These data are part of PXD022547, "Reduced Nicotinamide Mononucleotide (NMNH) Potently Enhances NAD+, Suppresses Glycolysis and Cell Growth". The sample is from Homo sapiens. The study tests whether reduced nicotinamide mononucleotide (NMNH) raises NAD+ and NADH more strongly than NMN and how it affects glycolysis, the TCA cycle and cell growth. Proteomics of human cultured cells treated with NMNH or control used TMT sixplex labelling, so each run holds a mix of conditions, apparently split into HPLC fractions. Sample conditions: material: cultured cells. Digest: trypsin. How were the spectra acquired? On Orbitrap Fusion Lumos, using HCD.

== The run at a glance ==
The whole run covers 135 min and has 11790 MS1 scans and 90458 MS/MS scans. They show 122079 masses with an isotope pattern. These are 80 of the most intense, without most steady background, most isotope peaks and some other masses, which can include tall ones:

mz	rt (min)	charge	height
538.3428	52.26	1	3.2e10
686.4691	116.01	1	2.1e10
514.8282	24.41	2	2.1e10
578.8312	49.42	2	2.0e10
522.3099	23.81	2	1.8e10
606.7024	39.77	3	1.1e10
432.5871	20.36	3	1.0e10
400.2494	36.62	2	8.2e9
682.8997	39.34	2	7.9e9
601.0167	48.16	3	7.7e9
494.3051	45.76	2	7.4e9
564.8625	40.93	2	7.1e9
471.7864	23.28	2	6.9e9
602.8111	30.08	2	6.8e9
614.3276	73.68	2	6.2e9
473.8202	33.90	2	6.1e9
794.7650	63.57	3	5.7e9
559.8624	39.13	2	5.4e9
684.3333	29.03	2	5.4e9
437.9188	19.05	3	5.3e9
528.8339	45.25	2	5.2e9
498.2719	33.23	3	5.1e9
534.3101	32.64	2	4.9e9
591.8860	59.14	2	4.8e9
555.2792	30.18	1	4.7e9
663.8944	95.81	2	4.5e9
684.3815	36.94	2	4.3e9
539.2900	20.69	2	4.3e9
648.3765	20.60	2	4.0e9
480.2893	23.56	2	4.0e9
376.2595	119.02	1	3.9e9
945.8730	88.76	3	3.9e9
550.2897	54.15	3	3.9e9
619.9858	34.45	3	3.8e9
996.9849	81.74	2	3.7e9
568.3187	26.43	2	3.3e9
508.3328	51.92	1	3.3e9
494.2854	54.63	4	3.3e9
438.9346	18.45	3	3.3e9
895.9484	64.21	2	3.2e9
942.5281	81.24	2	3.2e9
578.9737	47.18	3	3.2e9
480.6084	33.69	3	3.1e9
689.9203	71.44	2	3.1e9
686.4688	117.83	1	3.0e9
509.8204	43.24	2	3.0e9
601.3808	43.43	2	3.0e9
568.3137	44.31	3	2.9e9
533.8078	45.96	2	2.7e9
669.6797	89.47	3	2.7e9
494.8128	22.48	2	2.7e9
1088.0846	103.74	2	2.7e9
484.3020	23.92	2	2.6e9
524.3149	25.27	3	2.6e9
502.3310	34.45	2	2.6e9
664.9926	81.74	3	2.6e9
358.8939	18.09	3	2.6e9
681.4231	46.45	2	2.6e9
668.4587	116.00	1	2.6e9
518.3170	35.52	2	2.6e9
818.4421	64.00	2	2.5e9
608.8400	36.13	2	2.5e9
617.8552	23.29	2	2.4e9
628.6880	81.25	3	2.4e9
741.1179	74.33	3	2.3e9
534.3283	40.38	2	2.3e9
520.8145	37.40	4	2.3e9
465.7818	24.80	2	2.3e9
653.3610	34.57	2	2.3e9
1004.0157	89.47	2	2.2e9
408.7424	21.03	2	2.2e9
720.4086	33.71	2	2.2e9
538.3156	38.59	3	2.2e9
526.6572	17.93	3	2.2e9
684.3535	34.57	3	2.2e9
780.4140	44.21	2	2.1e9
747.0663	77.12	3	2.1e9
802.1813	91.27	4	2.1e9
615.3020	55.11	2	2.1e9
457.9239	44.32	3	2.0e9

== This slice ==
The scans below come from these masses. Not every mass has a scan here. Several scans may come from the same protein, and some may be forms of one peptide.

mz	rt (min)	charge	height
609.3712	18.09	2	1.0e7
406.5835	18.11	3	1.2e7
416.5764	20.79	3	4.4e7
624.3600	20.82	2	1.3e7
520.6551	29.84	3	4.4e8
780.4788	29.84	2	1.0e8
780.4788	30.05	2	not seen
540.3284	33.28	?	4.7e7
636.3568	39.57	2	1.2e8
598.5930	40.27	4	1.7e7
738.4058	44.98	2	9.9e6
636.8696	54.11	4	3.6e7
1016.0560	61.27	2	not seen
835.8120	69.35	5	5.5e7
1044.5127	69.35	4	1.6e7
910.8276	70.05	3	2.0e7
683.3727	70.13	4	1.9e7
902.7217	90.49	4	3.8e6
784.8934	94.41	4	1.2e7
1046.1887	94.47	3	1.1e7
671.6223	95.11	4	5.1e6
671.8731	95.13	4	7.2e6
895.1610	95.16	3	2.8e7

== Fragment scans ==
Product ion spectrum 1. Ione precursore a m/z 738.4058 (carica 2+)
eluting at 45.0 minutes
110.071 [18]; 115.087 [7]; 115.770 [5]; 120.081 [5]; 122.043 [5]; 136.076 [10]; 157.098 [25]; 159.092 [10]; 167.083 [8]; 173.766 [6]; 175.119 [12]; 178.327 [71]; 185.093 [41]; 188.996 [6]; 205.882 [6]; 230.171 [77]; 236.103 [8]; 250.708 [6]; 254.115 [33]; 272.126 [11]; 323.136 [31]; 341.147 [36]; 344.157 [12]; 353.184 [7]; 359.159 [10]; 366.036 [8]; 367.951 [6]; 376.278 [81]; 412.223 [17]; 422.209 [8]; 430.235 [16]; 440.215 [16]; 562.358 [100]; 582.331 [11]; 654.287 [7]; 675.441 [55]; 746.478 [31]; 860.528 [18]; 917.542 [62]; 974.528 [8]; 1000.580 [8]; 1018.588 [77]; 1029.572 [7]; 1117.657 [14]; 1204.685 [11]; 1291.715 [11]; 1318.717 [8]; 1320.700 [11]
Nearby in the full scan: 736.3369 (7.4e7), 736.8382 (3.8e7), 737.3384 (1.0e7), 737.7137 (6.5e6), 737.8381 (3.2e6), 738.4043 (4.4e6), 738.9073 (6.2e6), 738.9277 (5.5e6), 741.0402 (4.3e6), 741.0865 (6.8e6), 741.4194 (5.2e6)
Assignments:
- 376.278: y1 +K(+229.16)
- 562.358: y2 +W
- 675.441: y3 +L
- 746.478: y4 +A
- 860.528: y5 +N
- 917.542: y6 +G
- 1018.588: y7 +T
- 1117.657: y8 +V
- 1204.685: y9 +S
- 1291.715: y10 +S
- 185.093: b2 +SP
- 272.126: b3 +S
- 359.159: b4 +S
- 1000.580: y7-18
- 167.083: b2-18
- 254.115: b3-18
- 341.147: b4-18
- 440.215: b5-18
- 157.098: a2
- 344.157: internal TGNA
- 159.092: imm. W
- 230.171: intact tag
First choice: SPSSVTGNALWK(+229.16) 0.99
Source protein: Telomeric repeat-binding factor 2-interacting protein 1 (TERF2IP, Q9NYB0)

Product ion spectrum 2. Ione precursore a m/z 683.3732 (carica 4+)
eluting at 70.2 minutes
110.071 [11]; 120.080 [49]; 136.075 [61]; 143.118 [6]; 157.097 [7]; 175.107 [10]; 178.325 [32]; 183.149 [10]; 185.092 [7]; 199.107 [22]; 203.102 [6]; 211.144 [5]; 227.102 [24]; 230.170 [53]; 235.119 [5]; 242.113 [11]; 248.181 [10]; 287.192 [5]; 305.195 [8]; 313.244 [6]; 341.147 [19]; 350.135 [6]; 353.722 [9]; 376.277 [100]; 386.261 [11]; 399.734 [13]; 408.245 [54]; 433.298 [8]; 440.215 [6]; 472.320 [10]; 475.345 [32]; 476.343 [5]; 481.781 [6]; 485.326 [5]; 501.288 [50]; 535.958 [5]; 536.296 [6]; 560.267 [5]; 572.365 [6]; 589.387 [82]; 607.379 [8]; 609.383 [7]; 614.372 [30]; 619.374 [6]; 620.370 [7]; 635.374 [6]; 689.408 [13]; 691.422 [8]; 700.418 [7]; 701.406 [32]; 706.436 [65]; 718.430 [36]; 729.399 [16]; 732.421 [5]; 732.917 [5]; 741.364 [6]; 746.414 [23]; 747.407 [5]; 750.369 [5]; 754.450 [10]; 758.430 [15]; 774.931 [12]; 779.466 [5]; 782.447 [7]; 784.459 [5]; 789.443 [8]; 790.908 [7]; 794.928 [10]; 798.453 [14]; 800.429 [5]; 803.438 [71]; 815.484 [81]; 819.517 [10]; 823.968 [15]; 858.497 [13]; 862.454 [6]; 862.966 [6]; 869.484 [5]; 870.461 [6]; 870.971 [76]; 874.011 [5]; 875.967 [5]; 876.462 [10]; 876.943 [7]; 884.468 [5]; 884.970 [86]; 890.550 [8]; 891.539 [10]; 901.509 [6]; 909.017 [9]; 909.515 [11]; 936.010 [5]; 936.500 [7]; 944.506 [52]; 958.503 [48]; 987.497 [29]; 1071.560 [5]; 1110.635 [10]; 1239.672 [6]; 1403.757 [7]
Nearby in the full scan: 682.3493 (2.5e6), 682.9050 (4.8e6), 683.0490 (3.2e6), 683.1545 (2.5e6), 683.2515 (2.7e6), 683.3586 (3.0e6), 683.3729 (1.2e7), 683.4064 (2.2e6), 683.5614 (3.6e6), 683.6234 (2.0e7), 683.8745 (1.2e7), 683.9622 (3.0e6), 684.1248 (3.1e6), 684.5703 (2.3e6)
Assignments:
- 376.277: y1 +K(+229.16)
- 475.345: y2 +V
- 589.387: y3 +N
- 718.430: y4 +E
- 815.484: y5 +P
- 408.245: y5(2+)
- 481.781: y6(2+) +F
- 287.192: b1 +(+229.16)-G
- 386.261: b2 +V
- 501.288: b3 +D
- 614.372: b4 +L
- 701.406: b5 +S
- 758.430: b6 +G
- 987.497: b8 +ND
- 746.414: b10(2+) +FK(+229.16)
- 774.931: b11(2+) +G
- 803.438: b12(2+) +G
- 884.970: b13(2+) +Y
- 958.503: b14(2+) +F
- 1071.560: b16(2+) +PE
- 572.365: y3-17
- 700.418: y4-18
- 798.453: y5-17
- 399.734: y5-17(2+)
- 794.928: b12-17(2+)
- 875.967: b13-18(2+)
- 876.462: b13-17(2+)
- 199.107: internal PE-28
- 227.102: internal PE
- 341.147: internal PEN
- 440.215: internal PENV
- 619.374: internal FK(+229.16)GG
- 635.374: internal K(+229.16)GGY
- 120.080: imm. F
- 136.075: imm. Y
- 230.170: intact tag
First choice: (+229.16)-GVDLSGNDFK(+229.16)GGYFPENVK(+229.16) 0.99
Source protein: Protein flightless-1 homolog (FLII, Q13045)

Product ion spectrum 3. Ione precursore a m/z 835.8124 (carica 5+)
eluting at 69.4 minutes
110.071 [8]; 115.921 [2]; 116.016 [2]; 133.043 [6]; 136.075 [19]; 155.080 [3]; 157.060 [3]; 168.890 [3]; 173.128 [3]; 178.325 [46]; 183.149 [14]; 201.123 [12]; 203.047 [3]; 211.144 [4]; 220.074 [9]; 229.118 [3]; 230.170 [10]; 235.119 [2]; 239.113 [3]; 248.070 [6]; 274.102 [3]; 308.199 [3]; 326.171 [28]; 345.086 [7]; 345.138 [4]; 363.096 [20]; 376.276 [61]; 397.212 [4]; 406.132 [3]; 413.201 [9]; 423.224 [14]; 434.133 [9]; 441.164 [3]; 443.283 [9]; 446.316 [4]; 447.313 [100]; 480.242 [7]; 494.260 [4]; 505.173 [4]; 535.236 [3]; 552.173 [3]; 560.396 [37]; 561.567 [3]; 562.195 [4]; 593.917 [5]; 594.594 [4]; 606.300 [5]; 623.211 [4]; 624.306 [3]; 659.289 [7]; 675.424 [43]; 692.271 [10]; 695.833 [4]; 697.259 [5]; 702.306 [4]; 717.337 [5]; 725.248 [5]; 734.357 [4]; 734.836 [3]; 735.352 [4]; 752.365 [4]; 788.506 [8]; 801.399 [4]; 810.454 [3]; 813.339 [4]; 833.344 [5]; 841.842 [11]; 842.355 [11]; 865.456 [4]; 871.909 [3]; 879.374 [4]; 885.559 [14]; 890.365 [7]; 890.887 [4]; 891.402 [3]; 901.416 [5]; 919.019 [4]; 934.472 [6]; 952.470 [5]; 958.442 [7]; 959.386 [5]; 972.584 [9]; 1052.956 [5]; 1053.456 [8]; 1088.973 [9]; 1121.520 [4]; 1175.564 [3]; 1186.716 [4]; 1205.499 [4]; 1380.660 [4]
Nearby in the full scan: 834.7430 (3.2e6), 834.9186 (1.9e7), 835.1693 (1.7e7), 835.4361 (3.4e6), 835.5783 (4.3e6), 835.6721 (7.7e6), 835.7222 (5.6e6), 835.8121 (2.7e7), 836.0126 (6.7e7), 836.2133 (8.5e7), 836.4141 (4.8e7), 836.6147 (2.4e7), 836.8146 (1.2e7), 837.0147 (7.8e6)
Assignments:
- 376.276: y1 +K(+229.16)
- 447.313: y2 +A
- 560.396: y3 +L
- 675.424: y4 +D
- 788.506: y5 +L
- 885.559: y6 +P
- 443.283: y6(2+)
- 972.584: y7 +S
- 1186.716: y9 +TI
- 919.019: y15(2+)
- 248.070: b2 +C(+57.02)S
- 363.096: b3 +D
- 434.133: b4 +A
- 505.173: b5 +A
- 562.195: b6 +G
- 725.248: b7 +Y
- 692.271: b13(2+)
- 813.339: b15(2+) +LE
- 841.842: b16(2+) +G
- 561.567: b16(3+)
- 890.365: b17(2+) +P
- 593.917: b17(3+)
- 1052.956: b20(2+) +PLD
- 702.306: b20(3+)
- 810.454: y13-17(2+)
- 345.086: b3-18
- 133.043: a1
- 220.074: a2
- 697.259: a7
- 155.080: internal GP
- 173.128: internal SI-28
- 183.149: internal PL-28
- 201.123: internal SI
- 211.144: internal PL
- 229.118: internal DL
- 235.119: internal PH
- 239.113: internal TH
- 274.102: internal SDA
- 308.199: internal PPL
- 326.171: internal PLD
- 345.138: internal SDAA
- 413.201: internal SPLD
- 423.224: internal PPLD
- 494.260: internal PPLDA
- 659.289: internal PHATHD
- 110.071: imm. H
- 136.075: imm. Y
- 230.170: intact tag
- 1053.456: b20(2+) M+1
First choice: C(+57.02)SDAAGYPHATHDLEGPPLDAYSIQGQHTISPLDLAK(+229.16) 0.99
Source protein: Poly(rC)-binding protein 1 (PCBP1, Q15365)

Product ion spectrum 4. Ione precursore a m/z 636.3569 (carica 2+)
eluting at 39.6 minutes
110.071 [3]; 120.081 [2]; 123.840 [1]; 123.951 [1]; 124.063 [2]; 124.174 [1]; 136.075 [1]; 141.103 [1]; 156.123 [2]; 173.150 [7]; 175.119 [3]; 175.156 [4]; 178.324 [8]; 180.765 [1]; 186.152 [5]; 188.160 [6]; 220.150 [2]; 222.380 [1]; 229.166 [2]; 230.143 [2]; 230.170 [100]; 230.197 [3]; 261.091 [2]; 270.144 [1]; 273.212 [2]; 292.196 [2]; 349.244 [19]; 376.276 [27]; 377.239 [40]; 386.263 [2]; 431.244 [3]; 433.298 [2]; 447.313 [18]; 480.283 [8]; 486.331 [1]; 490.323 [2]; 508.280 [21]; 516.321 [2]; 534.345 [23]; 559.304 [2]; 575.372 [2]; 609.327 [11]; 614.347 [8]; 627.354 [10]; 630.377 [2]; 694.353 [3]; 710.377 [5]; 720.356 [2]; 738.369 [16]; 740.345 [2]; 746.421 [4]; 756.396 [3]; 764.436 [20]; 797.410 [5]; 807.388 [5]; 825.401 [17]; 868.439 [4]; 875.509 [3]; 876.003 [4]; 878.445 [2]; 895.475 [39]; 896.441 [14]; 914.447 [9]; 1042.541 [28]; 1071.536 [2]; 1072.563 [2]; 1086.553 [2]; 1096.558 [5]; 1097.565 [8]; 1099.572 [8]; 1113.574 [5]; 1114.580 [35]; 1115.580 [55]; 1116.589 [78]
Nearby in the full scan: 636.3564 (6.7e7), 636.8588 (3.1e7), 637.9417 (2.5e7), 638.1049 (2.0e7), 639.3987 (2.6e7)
Assignments:
- 376.276: y1 +K(+229.16)
- 447.313: y2 +A
- 534.345: y3 +S
- 764.436: y5 +ET
- 895.475: y6 +M
- 377.239: b1 +(+229.16)-F
- 508.280: b2 +M
- 738.369: b4 +ET
- 825.401: b5 +S
- 896.441: b6 +A
- 746.421: y5-18
- 720.356: b4-18
- 807.388: b5-18
- 349.244: a1
- 480.283: a2
- 609.327: a3
- 710.377: a4
- 797.410: a5
- 868.439: a6
- 627.354: precursor-18(2+)
- 120.081: imm. F
- 230.170: intact tag
First choice: (+229.16)-FMETSAK(+229.16) 0.95
Source protein: Ras-related protein Rab-5C (RAB5C, P51148) (or a close relative)

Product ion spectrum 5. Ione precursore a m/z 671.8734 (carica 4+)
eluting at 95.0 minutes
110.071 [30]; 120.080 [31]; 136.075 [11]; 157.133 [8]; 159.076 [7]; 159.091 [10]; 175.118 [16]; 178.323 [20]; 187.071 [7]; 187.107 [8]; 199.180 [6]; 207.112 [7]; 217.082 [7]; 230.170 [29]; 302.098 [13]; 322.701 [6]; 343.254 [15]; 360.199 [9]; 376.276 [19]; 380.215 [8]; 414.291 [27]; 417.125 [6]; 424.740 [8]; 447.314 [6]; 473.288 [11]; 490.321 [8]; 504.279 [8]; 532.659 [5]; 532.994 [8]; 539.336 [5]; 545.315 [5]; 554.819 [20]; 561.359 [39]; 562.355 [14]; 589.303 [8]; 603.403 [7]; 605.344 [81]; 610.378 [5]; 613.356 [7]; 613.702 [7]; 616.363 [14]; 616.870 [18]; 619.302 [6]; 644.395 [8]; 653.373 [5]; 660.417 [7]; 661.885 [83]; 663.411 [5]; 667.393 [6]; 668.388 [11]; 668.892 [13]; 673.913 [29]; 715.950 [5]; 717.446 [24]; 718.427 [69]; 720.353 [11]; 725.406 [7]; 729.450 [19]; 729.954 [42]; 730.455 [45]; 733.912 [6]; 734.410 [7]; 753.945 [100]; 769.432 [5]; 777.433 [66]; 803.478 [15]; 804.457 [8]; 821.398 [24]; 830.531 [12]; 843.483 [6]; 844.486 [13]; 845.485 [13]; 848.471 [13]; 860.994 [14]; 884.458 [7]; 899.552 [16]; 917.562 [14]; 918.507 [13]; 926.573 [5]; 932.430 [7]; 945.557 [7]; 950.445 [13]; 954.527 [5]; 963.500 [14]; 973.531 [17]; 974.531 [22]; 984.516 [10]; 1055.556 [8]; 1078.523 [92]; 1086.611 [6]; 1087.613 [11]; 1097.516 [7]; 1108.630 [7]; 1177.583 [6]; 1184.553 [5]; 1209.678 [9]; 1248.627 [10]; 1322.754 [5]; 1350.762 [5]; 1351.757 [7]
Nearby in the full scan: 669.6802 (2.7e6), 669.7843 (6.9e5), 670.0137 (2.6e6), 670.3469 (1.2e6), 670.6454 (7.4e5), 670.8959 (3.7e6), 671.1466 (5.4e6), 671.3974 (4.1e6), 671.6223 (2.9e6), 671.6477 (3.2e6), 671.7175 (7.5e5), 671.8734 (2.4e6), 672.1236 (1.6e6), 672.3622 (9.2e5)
Assignments:
- 175.118: y1 +R
- 360.199: y3 +NA
- 473.288: y6(2+) +VK(+229.16)E
- 1108.630: y7 +Y
- 554.819: y7(2+)
- 1209.678: y8 +T
- 605.344: y8(2+)
- 1322.754: y9 +L
- 661.885: y9(2+)
- 718.427: y10(2+) +I
- 753.945: y11(2+) +A
- 803.478: y12(2+) +V
- 860.994: y13(2+) +D
- 918.507: y14(2+) +D
- 343.254: b1 +(+229.16)-I
- 414.291: b2 +A
- 561.359: b3 +F
- 777.433: b5 +TD
- 848.471: b6 +A
- 963.500: b7 +D
- 1078.523: b8 +D
- 1177.583: b9 +V
- 1248.627: b10 +A
- 653.373: y9-17(2+)
- 644.395: b4-18
- 159.076: internal DA-28
- 187.071: internal DA
- 217.082: internal TD
- 302.098: internal DAD
- 417.125: internal DADD
- 120.080: imm. F
- 136.075: imm. Y
- 230.170: intact tag
First choice: (+229.16)-IAFTDADDVAILTYVK(+229.16)ENAR as its M+1 isotope 0.99
Source protein: Telomeric repeat-binding factor 2-interacting protein 1 (TERF2IP, Q9NYB0)

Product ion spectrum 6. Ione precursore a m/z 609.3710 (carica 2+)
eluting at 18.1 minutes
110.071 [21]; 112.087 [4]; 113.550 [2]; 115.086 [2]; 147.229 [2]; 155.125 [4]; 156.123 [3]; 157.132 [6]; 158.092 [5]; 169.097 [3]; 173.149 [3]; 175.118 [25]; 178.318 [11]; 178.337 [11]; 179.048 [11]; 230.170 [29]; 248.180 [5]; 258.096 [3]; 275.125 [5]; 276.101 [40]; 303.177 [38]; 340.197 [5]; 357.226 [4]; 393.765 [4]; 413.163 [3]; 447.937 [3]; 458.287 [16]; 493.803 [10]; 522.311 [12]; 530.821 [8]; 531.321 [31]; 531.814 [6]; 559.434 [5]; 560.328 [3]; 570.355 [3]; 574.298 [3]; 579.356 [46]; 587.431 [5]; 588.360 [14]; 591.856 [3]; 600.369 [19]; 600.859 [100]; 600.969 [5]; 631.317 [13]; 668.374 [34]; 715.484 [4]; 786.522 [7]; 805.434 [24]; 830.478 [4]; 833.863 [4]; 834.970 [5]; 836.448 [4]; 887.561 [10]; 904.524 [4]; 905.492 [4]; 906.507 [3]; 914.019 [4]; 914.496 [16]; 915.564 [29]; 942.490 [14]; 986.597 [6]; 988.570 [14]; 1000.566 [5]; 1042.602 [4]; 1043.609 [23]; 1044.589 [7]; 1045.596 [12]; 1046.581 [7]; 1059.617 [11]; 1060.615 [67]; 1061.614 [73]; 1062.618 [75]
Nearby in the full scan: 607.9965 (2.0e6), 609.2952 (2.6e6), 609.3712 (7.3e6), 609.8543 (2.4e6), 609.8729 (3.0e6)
Assignments:
- 175.118: y1 +R
- 303.177: y3 +AG
- 574.298: y6 +AAE
- 631.317: y7 +G
- 587.431: b1 +(+229.16)-K(+229.16)
- 715.484: b3 +GA
- 786.522: b4 +A
- 393.765: b4(2+)
- 915.564: b5 +E
- 458.287: b5(2+)
- 986.597: b6 +A
- 493.803: b6(2+)
- 1043.609: b7 +G
- 522.311: b7(2+)
- 158.092: y1-17
- 559.434: a1
- 600.369: precursor-18(2+)
- 600.859: precursor-17(2+)
- 112.087: imm. R-17
- 230.170: intact tag
First choice: (+229.16)-K(+229.16)GAAEAGR 0.99
Source protein: Zinc finger CCHC domain-containing protein 3 (ZCCHC3, Q9NUD5)

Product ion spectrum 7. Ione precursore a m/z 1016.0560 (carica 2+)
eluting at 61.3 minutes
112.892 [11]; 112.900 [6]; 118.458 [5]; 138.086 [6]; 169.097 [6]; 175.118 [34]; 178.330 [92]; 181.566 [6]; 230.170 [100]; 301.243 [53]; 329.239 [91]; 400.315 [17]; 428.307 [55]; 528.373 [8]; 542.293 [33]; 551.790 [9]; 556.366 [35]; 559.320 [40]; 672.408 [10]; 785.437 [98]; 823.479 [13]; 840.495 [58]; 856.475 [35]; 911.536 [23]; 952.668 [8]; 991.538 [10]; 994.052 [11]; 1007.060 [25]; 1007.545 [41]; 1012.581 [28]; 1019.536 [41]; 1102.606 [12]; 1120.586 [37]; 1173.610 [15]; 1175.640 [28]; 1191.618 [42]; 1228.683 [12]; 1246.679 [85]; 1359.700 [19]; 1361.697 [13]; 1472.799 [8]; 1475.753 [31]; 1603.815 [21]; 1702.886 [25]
Assignments:
- 175.118: y1 +R
- 559.320: y5
- 672.408: y6 +L
- 840.495: y8 +PA
- 911.536: y9 +A
- 1012.581: y10 +T
- 1175.640: y11 +Y
- 1246.679: y12 +A
- 1361.697: y13 +D
- 1475.753: y14 +N
- 1603.815: y15 +Q
- 1702.886: y16 +V
- 329.239: b1 +(+229.16)-V
- 428.307: b2 +V
- 556.366: b3 +Q
- 785.437: b5 +ND
- 856.475: b6 +A
- 1019.536: b7 +Y
- 1120.586: b8 +T
- 1191.618: b9 +A
- 1359.700: b11 +PA
- 1472.799: b12 +L
- 542.293: y5-17
- 1228.683: y12-18
- 1173.610: b9-18
- 301.243: a1
- 400.315: a2
- 528.373: a3
- 991.538: a7
- 1007.060: precursor-18(2+)
- 1007.545: precursor-17(2+)
- 169.097: internal AP
- 230.170: intact tag
First choice: (+229.16)-VVQNDAYTAPALPSSIR 0.99
Source protein: Polymerase delta-interacting protein 3 (POLDIP3, Q9BY77)

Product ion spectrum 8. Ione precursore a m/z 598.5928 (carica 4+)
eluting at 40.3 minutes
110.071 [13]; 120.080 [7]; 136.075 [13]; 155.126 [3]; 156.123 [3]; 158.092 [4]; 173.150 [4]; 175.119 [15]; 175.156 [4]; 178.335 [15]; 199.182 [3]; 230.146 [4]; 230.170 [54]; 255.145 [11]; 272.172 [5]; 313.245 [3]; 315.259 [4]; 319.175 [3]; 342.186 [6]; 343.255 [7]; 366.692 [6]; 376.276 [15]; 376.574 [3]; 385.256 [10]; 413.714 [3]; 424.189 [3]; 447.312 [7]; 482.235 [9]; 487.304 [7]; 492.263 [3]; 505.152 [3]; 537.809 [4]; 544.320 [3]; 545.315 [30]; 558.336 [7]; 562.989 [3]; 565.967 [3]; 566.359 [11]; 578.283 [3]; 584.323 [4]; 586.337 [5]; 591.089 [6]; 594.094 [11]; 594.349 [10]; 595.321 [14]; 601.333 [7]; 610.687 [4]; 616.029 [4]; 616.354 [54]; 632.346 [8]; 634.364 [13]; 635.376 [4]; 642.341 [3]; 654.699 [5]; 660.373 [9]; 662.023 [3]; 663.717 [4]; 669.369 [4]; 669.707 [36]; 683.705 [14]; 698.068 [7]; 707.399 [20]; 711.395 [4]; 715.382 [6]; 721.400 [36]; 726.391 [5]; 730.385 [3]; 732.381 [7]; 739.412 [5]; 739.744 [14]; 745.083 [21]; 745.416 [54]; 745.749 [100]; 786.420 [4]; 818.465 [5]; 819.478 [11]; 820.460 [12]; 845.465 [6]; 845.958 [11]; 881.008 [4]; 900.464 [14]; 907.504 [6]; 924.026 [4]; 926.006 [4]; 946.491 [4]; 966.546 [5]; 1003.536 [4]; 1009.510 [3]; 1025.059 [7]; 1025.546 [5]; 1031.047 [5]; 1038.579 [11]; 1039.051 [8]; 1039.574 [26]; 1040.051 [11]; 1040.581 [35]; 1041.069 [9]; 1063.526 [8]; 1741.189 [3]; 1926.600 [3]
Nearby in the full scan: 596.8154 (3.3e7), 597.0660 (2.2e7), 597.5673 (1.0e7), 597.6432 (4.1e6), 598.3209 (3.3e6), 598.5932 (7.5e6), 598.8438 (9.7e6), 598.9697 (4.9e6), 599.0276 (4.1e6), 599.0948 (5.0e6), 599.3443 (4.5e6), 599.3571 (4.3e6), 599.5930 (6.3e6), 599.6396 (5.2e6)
Assignments:
- 175.119: y1 +R
- 272.172: y2 +P
- 385.256: y3 +L
- 601.333: y5 +SE
- 544.320: y7(2+) +K(+229.16)E
- 924.026: y12(2+)
- 616.354: y12(3+)
- 654.699: y13(3+) +D
- 1025.059: y14(2+) +S
- 683.705: y14(3+)
- 343.255: b1 +(+229.16)-L
- 545.315: b3 +SD
- 632.346: b4 +S
- 669.707: b12(3+)
- 707.399: b13(3+) +L
- 739.744: b14(3+) +P
- 158.092: y1-17
- 255.145: y2-17
- 711.395: b5-18
- 315.259: a1
- 594.094: precursor-18(4+)
- 230.170: intact tag
- 594.349: precursor-18(4+) M+1
First choice: (+229.16)-LSDSPSMK(+229.16)K(+229.16)ESELPR 0.99
Source protein: Polymerase delta-interacting protein 3 (POLDIP3, Q9BY77)

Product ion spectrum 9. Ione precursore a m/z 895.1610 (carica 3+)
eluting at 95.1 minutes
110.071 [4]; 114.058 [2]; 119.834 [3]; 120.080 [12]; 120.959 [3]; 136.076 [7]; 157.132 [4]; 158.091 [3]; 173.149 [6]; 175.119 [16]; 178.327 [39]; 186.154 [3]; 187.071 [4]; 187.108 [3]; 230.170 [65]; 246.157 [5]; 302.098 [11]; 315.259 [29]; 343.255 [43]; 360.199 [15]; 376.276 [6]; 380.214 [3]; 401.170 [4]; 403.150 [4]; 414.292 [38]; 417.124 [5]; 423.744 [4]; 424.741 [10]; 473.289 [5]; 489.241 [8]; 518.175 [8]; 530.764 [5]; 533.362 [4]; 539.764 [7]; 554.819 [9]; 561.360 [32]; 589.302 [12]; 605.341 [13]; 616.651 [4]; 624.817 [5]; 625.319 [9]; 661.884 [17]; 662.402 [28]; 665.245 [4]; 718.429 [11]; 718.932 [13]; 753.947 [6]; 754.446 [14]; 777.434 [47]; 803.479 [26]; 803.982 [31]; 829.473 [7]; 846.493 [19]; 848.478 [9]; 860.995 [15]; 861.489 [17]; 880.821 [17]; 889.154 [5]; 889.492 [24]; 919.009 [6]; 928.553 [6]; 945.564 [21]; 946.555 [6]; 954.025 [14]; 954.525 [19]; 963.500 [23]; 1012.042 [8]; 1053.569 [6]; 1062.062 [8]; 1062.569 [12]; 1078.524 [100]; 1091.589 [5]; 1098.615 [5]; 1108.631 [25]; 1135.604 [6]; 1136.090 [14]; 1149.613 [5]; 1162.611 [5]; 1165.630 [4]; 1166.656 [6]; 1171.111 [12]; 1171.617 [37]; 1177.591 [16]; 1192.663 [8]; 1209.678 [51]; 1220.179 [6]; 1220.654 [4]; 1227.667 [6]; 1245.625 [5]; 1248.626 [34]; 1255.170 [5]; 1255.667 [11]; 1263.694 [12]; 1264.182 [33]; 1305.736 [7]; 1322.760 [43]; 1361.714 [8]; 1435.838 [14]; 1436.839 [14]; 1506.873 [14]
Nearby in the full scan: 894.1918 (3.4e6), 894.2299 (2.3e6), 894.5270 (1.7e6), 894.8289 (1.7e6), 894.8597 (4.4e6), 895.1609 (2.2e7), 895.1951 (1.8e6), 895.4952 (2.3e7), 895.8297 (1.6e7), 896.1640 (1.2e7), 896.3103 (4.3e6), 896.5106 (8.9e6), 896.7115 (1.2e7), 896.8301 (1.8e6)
Assignments:
- 175.119: y1 +R
- 246.157: y2 +A
- 360.199: y3 +N
- 489.241: y4 +E
- 846.493: y5 +K(+229.16)
- 945.564: y6 +V
- 473.289: y6(2+)
- 1108.631: y7 +Y
- 554.819: y7(2+)
- 1209.678: y8 +T
- 605.341: y8(2+)
- 1322.760: y9 +L
- 661.884: y9(2+)
- 1435.838: y10 +I
- 718.429: y10(2+)
- 1506.873: y11 +A
- 753.947: y11(2+)
- 803.479: y12(2+) +V
- 860.995: y13(2+) +D
- 954.025: y15(2+) +AD
- 1062.062: y17(2+) +TD
- 1135.604: y18(2+) +F
- 1171.111: y19(2+) +A
- 343.255: b1 +(+229.16)-I
- 414.292: b2 +A
- 561.360: b3 +F
- 662.402: b4 +T
- 777.434: b5 +D
- 848.478: b6 +A
- 963.500: b7 +D
- 1078.524: b8 +D
- 1177.591: b9 +V
- 1248.626: b10 +A
- 1361.714: b11 +I
- 1255.170: b19(2+)
- 158.091: y1-17
- 829.473: y5-17
- 1192.663: y8-17
- 1305.736: y9-17
- 1162.611: y19-17(2+)
- 315.259: a1
- 533.362: a3
- 889.154: precursor-18(3+)
- 889.492: precursor-17(3+)
- 187.071: internal DA
- 302.098: internal DAD
- 401.170: internal ADDV
- 417.124: internal DADD
- 120.080: imm. F
- 136.076: imm. Y
- 230.170: intact tag
- 718.932: y10(2+) M+1
- 803.982: y12(2+) M+1
- 861.489: y13(2+) M+1
- 954.525: y15(2+) M+1
- 1062.569: y17(2+) M+1
- 1255.667: b19(2+) M+1
- 1436.839: y10 M+1
First choice: (+229.16)-IAFTDADDVAILTYVK(+229.16)ENAR 0.99
Source protein: Telomeric repeat-binding factor 2-interacting protein 1 (TERF2IP, Q9NYB0)

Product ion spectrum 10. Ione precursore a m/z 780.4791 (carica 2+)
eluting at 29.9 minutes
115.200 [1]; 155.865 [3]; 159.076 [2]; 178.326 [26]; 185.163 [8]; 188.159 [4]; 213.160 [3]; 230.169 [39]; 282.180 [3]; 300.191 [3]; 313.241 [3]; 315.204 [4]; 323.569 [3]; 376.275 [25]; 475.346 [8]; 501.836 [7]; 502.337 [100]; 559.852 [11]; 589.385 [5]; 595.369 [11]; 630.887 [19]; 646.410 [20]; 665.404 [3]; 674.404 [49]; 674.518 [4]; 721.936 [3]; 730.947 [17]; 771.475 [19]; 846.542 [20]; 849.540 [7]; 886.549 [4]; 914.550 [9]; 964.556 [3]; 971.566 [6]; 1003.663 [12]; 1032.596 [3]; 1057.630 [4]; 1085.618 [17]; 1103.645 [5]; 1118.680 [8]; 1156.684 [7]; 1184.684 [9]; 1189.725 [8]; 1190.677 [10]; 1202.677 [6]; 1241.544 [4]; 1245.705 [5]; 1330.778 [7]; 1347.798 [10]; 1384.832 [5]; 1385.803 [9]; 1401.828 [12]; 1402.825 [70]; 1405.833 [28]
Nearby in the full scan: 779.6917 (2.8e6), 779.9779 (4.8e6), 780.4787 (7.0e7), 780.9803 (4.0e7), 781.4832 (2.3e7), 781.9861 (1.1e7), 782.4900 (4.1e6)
Assignments:
- 376.275: y1 +K(+229.16)
- 475.346: y2 +V
- 589.385: y3 +N
- 646.410: y4 +G
- 1003.663: y5 +K(+229.16)
- 502.337: y5(2+)
- 1118.680: y6 +D
- 559.852: y6(2+)
- 1189.725: y7 +A
- 595.369: y7(2+)
- 630.887: y8(2+) +A
- 1347.798: y9 +S
- 674.404: y9(2+)
- 730.947: y10(2+) +L
- 213.160: b2 +VL
- 300.191: b3 +S
- 914.550: b7
- 971.566: b8 +G
- 1085.618: b9 +N
- 1184.684: b10 +V
- 1330.778: y9-17
- 665.404: y9-18(2+)
- 721.936: y10-18(2+)
- 282.180: b3-18
- 185.163: a2
- 1156.684: a10
- 771.475: precursor-18(2+)
- 159.076: internal SA
- 230.169: intact tag
First choice: VLSAADK(+229.16)GNVK(+229.16) 0.99
Source protein: Hemoglobin subunit alpha (HBA, P01966, Bos taurus) (or a close relative), a common contaminant

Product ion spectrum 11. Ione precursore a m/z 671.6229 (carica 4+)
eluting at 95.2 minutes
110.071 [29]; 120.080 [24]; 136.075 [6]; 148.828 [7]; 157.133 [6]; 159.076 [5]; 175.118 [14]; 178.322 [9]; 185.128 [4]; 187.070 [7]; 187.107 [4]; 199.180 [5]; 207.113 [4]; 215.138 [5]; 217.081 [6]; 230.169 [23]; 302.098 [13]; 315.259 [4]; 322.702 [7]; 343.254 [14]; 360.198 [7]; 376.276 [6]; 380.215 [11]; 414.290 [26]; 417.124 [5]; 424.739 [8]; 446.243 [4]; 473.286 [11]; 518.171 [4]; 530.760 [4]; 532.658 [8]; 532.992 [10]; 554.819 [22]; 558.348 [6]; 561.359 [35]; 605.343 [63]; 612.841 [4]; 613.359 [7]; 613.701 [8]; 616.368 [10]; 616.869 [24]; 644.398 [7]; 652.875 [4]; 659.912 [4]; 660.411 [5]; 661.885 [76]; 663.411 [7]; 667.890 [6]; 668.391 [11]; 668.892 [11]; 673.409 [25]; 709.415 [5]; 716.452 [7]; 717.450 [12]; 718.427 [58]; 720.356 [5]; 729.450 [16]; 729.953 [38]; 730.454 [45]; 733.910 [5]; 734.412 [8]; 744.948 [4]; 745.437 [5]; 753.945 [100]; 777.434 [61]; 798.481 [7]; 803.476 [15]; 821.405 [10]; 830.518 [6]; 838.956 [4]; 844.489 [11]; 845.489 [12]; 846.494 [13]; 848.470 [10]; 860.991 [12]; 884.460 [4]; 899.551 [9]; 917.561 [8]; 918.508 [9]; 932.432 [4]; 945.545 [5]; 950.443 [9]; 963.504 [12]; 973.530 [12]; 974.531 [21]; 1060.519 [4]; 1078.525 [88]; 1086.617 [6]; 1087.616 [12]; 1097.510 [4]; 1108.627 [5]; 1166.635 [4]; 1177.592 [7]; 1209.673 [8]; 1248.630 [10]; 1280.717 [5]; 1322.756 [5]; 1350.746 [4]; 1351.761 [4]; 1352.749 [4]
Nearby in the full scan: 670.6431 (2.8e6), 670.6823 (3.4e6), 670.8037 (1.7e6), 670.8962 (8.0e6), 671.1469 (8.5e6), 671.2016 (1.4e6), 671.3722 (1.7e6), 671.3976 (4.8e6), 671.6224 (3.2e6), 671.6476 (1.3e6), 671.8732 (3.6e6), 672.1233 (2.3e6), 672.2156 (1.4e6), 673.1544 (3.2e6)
Same neutral mass as scan 9, at another charge and at about the same time. Recurring here: that scan's y8, y8(2+), y9, y9(2+), y10(2+), y11(2+), y12(2+) and y13(2+).
Assignments:
- 175.118: y1 +R
- 360.198: y3 +NA
- 846.494: y5 +K(+229.16)E
- 473.286: y6(2+) +V
- 1108.627: y7 +Y
- 554.819: y7(2+)
- 1209.673: y8 +T
- 605.343: y8(2+)
- 1322.756: y9 +L
- 661.885: y9(2+)
- 718.427: y10(2+) +I
- 753.945: y11(2+) +A
- 803.476: y12(2+) +V
- 860.991: y13(2+) +D
- 918.508: y14(2+) +D
- 343.254: b1 +(+229.16)-I
- 414.290: b2 +A
- 561.359: b3 +F
- 777.434: b5 +TD
- 848.470: b6 +A
- 963.504: b7 +D
- 1078.525: b8 +D
- 1177.592: b9 +V
- 1248.630: b10 +A
- 652.875: y9-18(2+)
- 709.415: y10-18(2+)
- 745.437: y11-17(2+)
- 644.398: b4-18
- 1060.519: b8-18
- 315.259: a1
- 157.133: internal AI-28
- 159.076: internal DA-28
- 185.128: internal AI
- 187.070: internal DA
- 215.138: internal LT
- 217.081: internal TD
- 302.098: internal DAD
- 417.124: internal DADD
- 120.080: imm. F
- 136.075: imm. Y
- 230.169: intact tag
First choice: (+229.16)-IAFTDADDVAILTYVK(+229.16)ENAR 0.99
Source protein: Telomeric repeat-binding factor 2-interacting protein 1 (TERF2IP, Q9NYB0)
Probably mixed in: (+229.16)-LFIGGLSFETTDESLR, 3+, precursor 672.03. Ions: b5 717.450, y6 720.356, b7 917.561, y8 950.443, y9 1097.510

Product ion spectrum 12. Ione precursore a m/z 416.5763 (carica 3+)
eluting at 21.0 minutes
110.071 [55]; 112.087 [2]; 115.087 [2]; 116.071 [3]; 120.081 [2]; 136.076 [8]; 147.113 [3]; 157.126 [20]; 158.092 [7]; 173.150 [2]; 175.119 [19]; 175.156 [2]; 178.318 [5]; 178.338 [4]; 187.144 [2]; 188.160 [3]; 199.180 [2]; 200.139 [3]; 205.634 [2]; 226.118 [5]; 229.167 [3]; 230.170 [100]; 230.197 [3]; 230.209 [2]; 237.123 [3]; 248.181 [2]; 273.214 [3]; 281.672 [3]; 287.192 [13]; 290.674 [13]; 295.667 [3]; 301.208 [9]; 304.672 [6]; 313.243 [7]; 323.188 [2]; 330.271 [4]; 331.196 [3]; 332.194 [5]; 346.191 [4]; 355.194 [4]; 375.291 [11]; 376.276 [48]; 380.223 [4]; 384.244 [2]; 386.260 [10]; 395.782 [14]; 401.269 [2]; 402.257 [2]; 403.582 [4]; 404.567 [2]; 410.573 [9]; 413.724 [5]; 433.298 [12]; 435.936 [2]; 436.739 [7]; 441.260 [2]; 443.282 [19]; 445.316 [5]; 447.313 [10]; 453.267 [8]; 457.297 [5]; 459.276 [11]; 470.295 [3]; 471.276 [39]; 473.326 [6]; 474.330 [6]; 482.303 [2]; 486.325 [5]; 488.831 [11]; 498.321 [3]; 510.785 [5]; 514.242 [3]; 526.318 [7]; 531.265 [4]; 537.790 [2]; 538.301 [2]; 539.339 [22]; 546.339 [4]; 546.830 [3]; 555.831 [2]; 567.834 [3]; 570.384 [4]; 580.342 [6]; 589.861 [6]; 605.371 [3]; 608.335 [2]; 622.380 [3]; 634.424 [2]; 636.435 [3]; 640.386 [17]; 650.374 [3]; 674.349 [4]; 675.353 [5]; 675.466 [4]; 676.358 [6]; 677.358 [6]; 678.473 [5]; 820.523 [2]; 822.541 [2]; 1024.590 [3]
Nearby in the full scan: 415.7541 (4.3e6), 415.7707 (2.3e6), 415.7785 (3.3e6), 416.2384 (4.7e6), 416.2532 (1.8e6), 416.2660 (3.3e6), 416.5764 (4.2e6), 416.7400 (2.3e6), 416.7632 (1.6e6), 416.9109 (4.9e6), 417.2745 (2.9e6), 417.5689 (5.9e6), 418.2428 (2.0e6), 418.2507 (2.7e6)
Assignments:
- 376.276: y1 +K(+229.16)
- 539.339: y2 +Y
- 640.386: y3 +T
- 287.192: b1 +(+229.16)-G
- 384.244: b2 +P
- 471.276: b3 +S
- 608.335: b4 +H
- 304.672: b4(2+)
- 355.194: b5(2+) +T
- 622.380: y3-18
- 380.223: y4-18(2+)
- 453.267: b3-18
- 295.667: b4-18(2+)
- 346.191: b5-18(2+)
- 443.282: a3
- 580.342: a4
- 410.573: precursor-18(3+)
- 110.071: imm. H
- 136.076: imm. Y
- 230.170: intact tag
First choice: (+229.16)-GPSHTYK(+229.16) 0.99
Source protein: Fibronectin type III domain-containing protein 3B (FNDC3B, Q53EP0)

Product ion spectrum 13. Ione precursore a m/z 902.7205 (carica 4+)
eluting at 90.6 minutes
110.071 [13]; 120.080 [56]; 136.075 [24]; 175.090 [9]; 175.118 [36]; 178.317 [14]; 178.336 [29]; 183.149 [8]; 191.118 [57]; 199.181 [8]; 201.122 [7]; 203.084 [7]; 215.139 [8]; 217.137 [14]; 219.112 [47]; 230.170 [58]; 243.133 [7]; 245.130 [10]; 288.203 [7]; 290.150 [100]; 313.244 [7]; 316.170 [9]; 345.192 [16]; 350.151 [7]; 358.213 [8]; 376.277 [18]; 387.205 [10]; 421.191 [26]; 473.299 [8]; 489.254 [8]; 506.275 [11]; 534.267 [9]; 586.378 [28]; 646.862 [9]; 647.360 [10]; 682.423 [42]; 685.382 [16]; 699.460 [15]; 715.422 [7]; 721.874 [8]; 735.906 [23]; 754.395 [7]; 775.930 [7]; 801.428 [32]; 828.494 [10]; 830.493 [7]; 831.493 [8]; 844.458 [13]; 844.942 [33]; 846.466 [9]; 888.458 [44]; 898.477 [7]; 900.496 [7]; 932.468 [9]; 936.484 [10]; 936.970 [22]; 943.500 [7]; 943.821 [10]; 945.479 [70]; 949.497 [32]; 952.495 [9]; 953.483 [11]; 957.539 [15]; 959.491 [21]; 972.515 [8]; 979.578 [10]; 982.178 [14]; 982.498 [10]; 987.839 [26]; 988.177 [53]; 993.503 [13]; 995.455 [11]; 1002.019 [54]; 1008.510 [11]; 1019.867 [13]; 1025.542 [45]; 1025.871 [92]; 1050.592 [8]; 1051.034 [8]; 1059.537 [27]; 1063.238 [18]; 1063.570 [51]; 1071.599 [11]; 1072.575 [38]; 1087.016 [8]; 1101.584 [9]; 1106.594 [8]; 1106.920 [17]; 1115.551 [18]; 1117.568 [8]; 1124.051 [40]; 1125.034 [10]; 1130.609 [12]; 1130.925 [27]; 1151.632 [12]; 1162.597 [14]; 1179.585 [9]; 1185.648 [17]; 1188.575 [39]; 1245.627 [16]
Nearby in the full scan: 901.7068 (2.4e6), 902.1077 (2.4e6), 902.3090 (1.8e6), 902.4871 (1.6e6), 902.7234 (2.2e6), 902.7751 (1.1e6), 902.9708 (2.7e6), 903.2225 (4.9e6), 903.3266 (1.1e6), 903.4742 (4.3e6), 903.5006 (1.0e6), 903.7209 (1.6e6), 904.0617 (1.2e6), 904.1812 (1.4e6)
Assignments:
- 175.118: y1 +R
- 288.203: y2 +L
- 682.423: y6
- 685.382: y13(2+)
- 735.906: y14(2+) +T
- 801.428: y15(2+) +M
- 844.942: y16(2+) +S
- 888.458: y17(2+) +S
- 945.479: y18(2+) +N
- 1002.019: y19(2+) +I
- 1059.537: y20(2+) +D
- 1124.051: y21(2+) +E
- 1188.575: y22(2+) +E
- 949.497: y24(3+) +K(+229.16)L
- 987.839: y25(3+) +D
- 1025.542: y26(3+) +I
- 1063.238: y27(3+) +I
- 1106.920: y28(3+) +M
- 1130.609: y29(3+) +A
- 219.112: b2 +AF
- 290.150: b3 +A
- 421.191: b4 +M
- 534.267: b5 +I
- 647.360: b6 +I
- 1008.510: b26(3+)
- 979.578: y9-17
- 1050.592: y10-17
- 936.484: y18-18(2+)
- 936.970: y18-17(2+)
- 993.503: y19-17(2+)
- 1051.034: y20-17(2+)
- 1115.551: y21-17(2+)
- 1179.585: y22-18(2+)
- 191.118: a2
- 898.477: precursor-17(4+)
- 175.090: internal AM-28
- 201.122: internal VT
- 203.084: internal AM
- 215.139: internal TL
- 217.137: internal MI-28
- 243.133: internal LE
- 245.130: internal MI
- 316.170: internal AMI
- 350.151: internal FAM
- 358.213: internal MII
- 586.378: internal IDK(+229.16)
- 699.460: internal IIDK(+229.16)
- 715.422: internal DK(+229.16)LE
- 120.080: imm. F
- 230.170: intact tag
- 988.177: y25(3+) M+1
- 1025.871: y26(3+) M+1
- 1063.570: y27(3+) M+1
First choice: AFAMIIDK(+229.16)LEEDINSSMTNSTAASRPPVTLR 0.99
Source protein: Poly(rC)-binding protein 1 (PCBP1, Q15365)

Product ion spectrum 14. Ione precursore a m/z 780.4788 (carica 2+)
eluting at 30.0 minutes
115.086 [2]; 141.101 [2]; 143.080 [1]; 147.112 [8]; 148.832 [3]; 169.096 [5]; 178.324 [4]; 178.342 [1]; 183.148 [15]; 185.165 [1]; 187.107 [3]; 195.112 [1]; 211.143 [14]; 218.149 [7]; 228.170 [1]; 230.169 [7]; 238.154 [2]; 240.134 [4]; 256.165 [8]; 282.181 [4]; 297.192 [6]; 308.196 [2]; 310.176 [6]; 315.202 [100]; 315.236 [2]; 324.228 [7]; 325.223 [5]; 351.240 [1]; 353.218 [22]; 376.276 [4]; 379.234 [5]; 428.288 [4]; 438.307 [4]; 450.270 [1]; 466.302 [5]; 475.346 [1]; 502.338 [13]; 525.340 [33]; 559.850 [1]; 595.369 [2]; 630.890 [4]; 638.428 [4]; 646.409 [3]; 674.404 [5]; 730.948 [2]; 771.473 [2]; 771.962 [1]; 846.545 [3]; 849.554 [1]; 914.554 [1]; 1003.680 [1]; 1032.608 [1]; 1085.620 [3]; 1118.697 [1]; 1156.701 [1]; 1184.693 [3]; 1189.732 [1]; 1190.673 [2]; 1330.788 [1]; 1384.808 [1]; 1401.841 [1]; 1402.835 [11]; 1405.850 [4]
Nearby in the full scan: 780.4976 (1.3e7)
Same precursor as scan 10 and at about the same time. The peaks in common include that scan's y5(2+), y6, y6(2+), y7, y7(2+), y8(2+), y9(2+) and y10(2+).
Assignments:
- 376.276: y1 +K(+229.16)
- 475.346: y2 +V
- 646.409: y4 +GN
- 502.338: y5(2+) +K(+229.16)
- 1118.697: y6 +D
- 559.850: y6(2+)
- 1189.732: y7 +A
- 595.369: y7(2+)
- 630.890: y8(2+) +A
- 674.404: y9(2+) +S
- 730.948: y10(2+) +L
- 914.554: b7
- 1085.620: b9 +GN
- 1184.693: b10 +V
- 1330.788: y9-17
- 282.181: b3-18
- 353.218: b4-18
- 185.165: a2
- 771.473: precursor-18(2+)
- 771.962: precursor-17(2+)
- 230.169: intact tag
First choice: VLSAADK(+229.16)GNVK(+229.16) 0.99
Source protein: Hemoglobin subunit alpha (HBA, P01966, Bos taurus) (or a close relative), a common contaminant

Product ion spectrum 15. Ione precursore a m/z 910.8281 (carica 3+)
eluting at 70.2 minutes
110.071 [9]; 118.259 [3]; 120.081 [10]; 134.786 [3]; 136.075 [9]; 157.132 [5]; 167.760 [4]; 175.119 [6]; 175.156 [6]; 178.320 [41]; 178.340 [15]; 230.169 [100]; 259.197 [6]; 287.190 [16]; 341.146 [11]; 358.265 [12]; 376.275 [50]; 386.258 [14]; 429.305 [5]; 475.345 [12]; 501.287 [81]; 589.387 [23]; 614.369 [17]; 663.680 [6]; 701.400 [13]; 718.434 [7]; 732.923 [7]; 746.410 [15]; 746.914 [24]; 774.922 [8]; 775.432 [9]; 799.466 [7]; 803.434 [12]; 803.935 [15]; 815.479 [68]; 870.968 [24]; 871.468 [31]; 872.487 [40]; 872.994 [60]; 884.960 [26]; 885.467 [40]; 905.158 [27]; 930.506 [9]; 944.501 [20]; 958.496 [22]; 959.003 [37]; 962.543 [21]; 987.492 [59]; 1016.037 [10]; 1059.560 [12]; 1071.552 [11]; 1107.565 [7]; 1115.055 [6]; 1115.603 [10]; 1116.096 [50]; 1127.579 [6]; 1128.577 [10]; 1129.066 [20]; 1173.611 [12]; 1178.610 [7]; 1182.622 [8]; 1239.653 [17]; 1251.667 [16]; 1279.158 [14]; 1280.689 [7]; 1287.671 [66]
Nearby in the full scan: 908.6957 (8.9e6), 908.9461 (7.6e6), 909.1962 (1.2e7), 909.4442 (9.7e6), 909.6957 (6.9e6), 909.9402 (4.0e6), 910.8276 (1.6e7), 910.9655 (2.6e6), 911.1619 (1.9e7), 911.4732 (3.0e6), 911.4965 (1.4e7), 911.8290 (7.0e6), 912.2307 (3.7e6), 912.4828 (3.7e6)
The same neutral mass as scan 2, at another charge and at about the same time. Shared peaks include that scan's b13(2+), b14(2+), b16(2+), y1, y2, y3, y4 and y5.
Assignments:
- 376.275: y1 +K(+229.16)
- 475.345: y2 +V
- 589.387: y3 +N
- 718.434: y4 +E
- 815.479: y5 +P
- 962.543: y6 +F
- 1182.622: y8 +GY
- 1239.653: y9 +G
- 872.487: y11(2+) +FK(+229.16)
- 1115.603: y16(2+)
- 287.190: b1 +(+229.16)-G
- 386.258: b2 +V
- 501.287: b3 +D
- 614.369: b4 +L
- 701.400: b5 +S
- 987.492: b8 +GND
- 746.410: b10(2+) +FK(+229.16)
- 774.922: b11(2+) +G
- 803.434: b12(2+) +G
- 884.960: b13(2+) +Y
- 958.496: b14(2+) +F
- 1071.552: b16(2+) +PE
- 1128.577: b17(2+) +N
- 259.197: a1
- 358.265: a2
- 905.158: precursor-17(3+)
- 341.146: internal PEN
- 120.081: imm. F
- 136.075: imm. Y
- 230.169: intact tag
- 746.914: b10(2+) M+1
- 803.935: b12(2+) M+1
- 872.994: y11(2+) M+1
- 885.467: b13(2+) M+1
- 959.003: b14(2+) M+1
First choice: (+229.16)-GVDLSGNDFK(+229.16)GGYFPENVK(+229.16) 0.99
Source protein: Protein flightless-1 homolog (FLII, Q13045)

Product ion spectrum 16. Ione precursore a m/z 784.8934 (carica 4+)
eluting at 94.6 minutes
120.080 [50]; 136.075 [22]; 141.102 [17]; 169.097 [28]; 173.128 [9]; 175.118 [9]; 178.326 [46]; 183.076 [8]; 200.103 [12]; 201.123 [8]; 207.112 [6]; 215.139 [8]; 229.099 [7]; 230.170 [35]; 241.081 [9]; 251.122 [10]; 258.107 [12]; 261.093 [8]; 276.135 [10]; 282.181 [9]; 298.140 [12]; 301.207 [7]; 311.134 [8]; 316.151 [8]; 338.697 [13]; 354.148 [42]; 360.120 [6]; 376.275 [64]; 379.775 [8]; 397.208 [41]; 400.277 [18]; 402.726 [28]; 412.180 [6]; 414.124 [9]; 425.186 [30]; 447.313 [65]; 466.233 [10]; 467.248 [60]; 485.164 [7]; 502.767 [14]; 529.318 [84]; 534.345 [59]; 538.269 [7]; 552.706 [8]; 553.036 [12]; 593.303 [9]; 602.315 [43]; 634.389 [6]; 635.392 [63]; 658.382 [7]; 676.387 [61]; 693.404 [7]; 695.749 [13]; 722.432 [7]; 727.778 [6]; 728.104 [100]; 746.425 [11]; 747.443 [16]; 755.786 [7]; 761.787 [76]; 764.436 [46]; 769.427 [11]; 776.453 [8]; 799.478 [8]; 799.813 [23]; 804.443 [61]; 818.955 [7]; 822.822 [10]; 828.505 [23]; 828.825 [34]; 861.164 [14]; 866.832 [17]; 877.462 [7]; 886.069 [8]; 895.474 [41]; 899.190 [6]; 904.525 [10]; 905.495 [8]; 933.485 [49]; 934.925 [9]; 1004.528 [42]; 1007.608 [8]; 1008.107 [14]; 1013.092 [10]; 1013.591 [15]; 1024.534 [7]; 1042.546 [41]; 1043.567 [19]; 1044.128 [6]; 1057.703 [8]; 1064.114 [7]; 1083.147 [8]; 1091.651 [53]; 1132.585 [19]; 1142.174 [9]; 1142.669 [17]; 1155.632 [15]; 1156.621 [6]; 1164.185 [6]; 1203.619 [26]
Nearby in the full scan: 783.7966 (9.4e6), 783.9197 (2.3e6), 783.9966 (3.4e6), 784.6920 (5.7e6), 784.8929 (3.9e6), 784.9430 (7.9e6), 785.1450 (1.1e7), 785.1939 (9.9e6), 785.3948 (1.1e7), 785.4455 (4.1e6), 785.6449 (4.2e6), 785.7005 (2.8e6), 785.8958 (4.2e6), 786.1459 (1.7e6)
Against scan 4, this peptide measures about 1864.85 Da heavier. Recurring here: scan 4's y1, y2, y3, y5 and y6.
Assignments:
- 376.275: y1 +K(+229.16)
- 447.313: y2 +A
- 534.345: y3 +S
- 635.392: y4 +T
- 764.436: y5 +E
- 895.474: y6 +M
- 1042.546: y7 +F
- 1155.632: y8 +L
- 301.207: b1 +(+229.16)-A
- 400.277: b2 +V
- 529.318: b3 +E
- 676.387: b4 +F
- 804.443: b5 +Q
- 933.485: b6 +E
- 1004.528: b7 +A
- 1132.585: b8 +Q
- 1203.619: b9 +A
- 746.425: y5-18
- 877.462: y6-18
- 1024.534: y7-18
- 658.382: b4-18
- 776.453: a5
- 905.495: a6
- 173.128: internal SL-28
- 200.103: internal AQ
- 201.123: internal SL
- 258.107: internal QE
- 261.093: internal ME
- 276.135: internal FQ
- 120.080: imm. F
- 136.075: imm. Y
- 230.170: intact tag
First choice: (+229.16)-AVEFQEAQAYADDNSLLFMETSAK(+229.16) 0.99
Source protein: Ras-related protein Rab-5C (RAB5C, P51148)

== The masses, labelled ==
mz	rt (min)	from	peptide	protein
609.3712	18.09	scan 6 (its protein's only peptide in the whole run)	(+229.16)-K(+229.16)GAAEAGR	ZCCHC3 (rests on one peptide)
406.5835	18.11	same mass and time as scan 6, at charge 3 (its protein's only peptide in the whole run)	(+229.16)-K(+229.16)GAAEAGR	ZCCHC3 (rests on one peptide)
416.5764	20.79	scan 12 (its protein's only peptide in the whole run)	(+229.16)-GPSHTYK(+229.16)	FNDC3B (rests on one peptide)
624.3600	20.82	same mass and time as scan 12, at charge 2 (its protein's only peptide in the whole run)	(+229.16)-GPSHTYK(+229.16)	FNDC3B (rests on one peptide)
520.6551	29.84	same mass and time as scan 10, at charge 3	VLSAADK(+229.16)GNVK(+229.16)	HBA of Bos taurus (or a close relative), a contaminant
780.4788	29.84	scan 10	VLSAADK(+229.16)GNVK(+229.16)	HBA of Bos taurus (or a close relative), a contaminant
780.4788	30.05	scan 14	VLSAADK(+229.16)GNVK(+229.16)	HBA of Bos taurus (or a close relative), a contaminant
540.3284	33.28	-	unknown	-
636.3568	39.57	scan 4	(+229.16)-FMETSAK(+229.16)	RAB5C (or a close relative)
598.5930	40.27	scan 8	(+229.16)-LSDSPSMK(+229.16)K(+229.16)ESELPR	POLDIP3
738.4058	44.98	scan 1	SPSSVTGNALWK(+229.16)	TERF2IP
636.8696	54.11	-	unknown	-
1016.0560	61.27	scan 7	(+229.16)-VVQNDAYTAPALPSSIR	POLDIP3
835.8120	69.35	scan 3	C(+57.02)SDAAGYPHATHDLEGPPLDAYSIQGQHTISPLDLAK(+229.16)	PCBP1
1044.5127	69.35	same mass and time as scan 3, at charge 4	C(+57.02)SDAAGYPHATHDLEGPPLDAYSIQGQHTISPLDLAK(+229.16)	PCBP1
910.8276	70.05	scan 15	(+229.16)-GVDLSGNDFK(+229.16)GGYFPENVK(+229.16)	FLII
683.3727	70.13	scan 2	(+229.16)-GVDLSGNDFK(+229.16)GGYFPENVK(+229.16)	FLII
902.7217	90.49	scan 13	AFAMIIDK(+229.16)LEEDINSSMTNSTAASRPPVTLR	PCBP1
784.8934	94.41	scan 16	(+229.16)-AVEFQEAQAYADDNSLLFMETSAK(+229.16)	RAB5C
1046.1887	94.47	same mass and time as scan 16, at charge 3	(+229.16)-AVEFQEAQAYADDNSLLFMETSAK(+229.16)	RAB5C
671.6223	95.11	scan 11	(+229.16)-IAFTDADDVAILTYVK(+229.16)ENAR	TERF2IP
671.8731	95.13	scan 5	(+229.16)-IAFTDADDVAILTYVK(+229.16)ENAR as its M+1 isotope	TERF2IP
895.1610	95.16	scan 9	(+229.16)-IAFTDADDVAILTYVK(+229.16)ENAR	TERF2IP

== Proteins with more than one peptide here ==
- Scans 1, 5, 9 and 11: 2 peptides of Telomeric repeat-binding factor 2-interacting protein 1 (TERF2IP, Q9NYB0). These scans cover residues 134-165 of its 399 residues.
- Scans 3 and 13: 2 peptides of Poly(rC)-binding protein 1 (PCBP1, Q15365). These scans cover residues 71-101 and 201-237 of its 356 residues.
- Scans 4 and 16: 2 peptides of Ras-related protein Rab-5C (RAB5C, P51148). These scans cover residues 143-166 of its 216 residues. 1 of the peptides could also come from a close relative.
- Scans 7 and 8: 2 peptides of Polymerase delta-interacting protein 3 (POLDIP3, Q9BY77). These scans cover residues 230-246 and 365-379 of its 421 residues.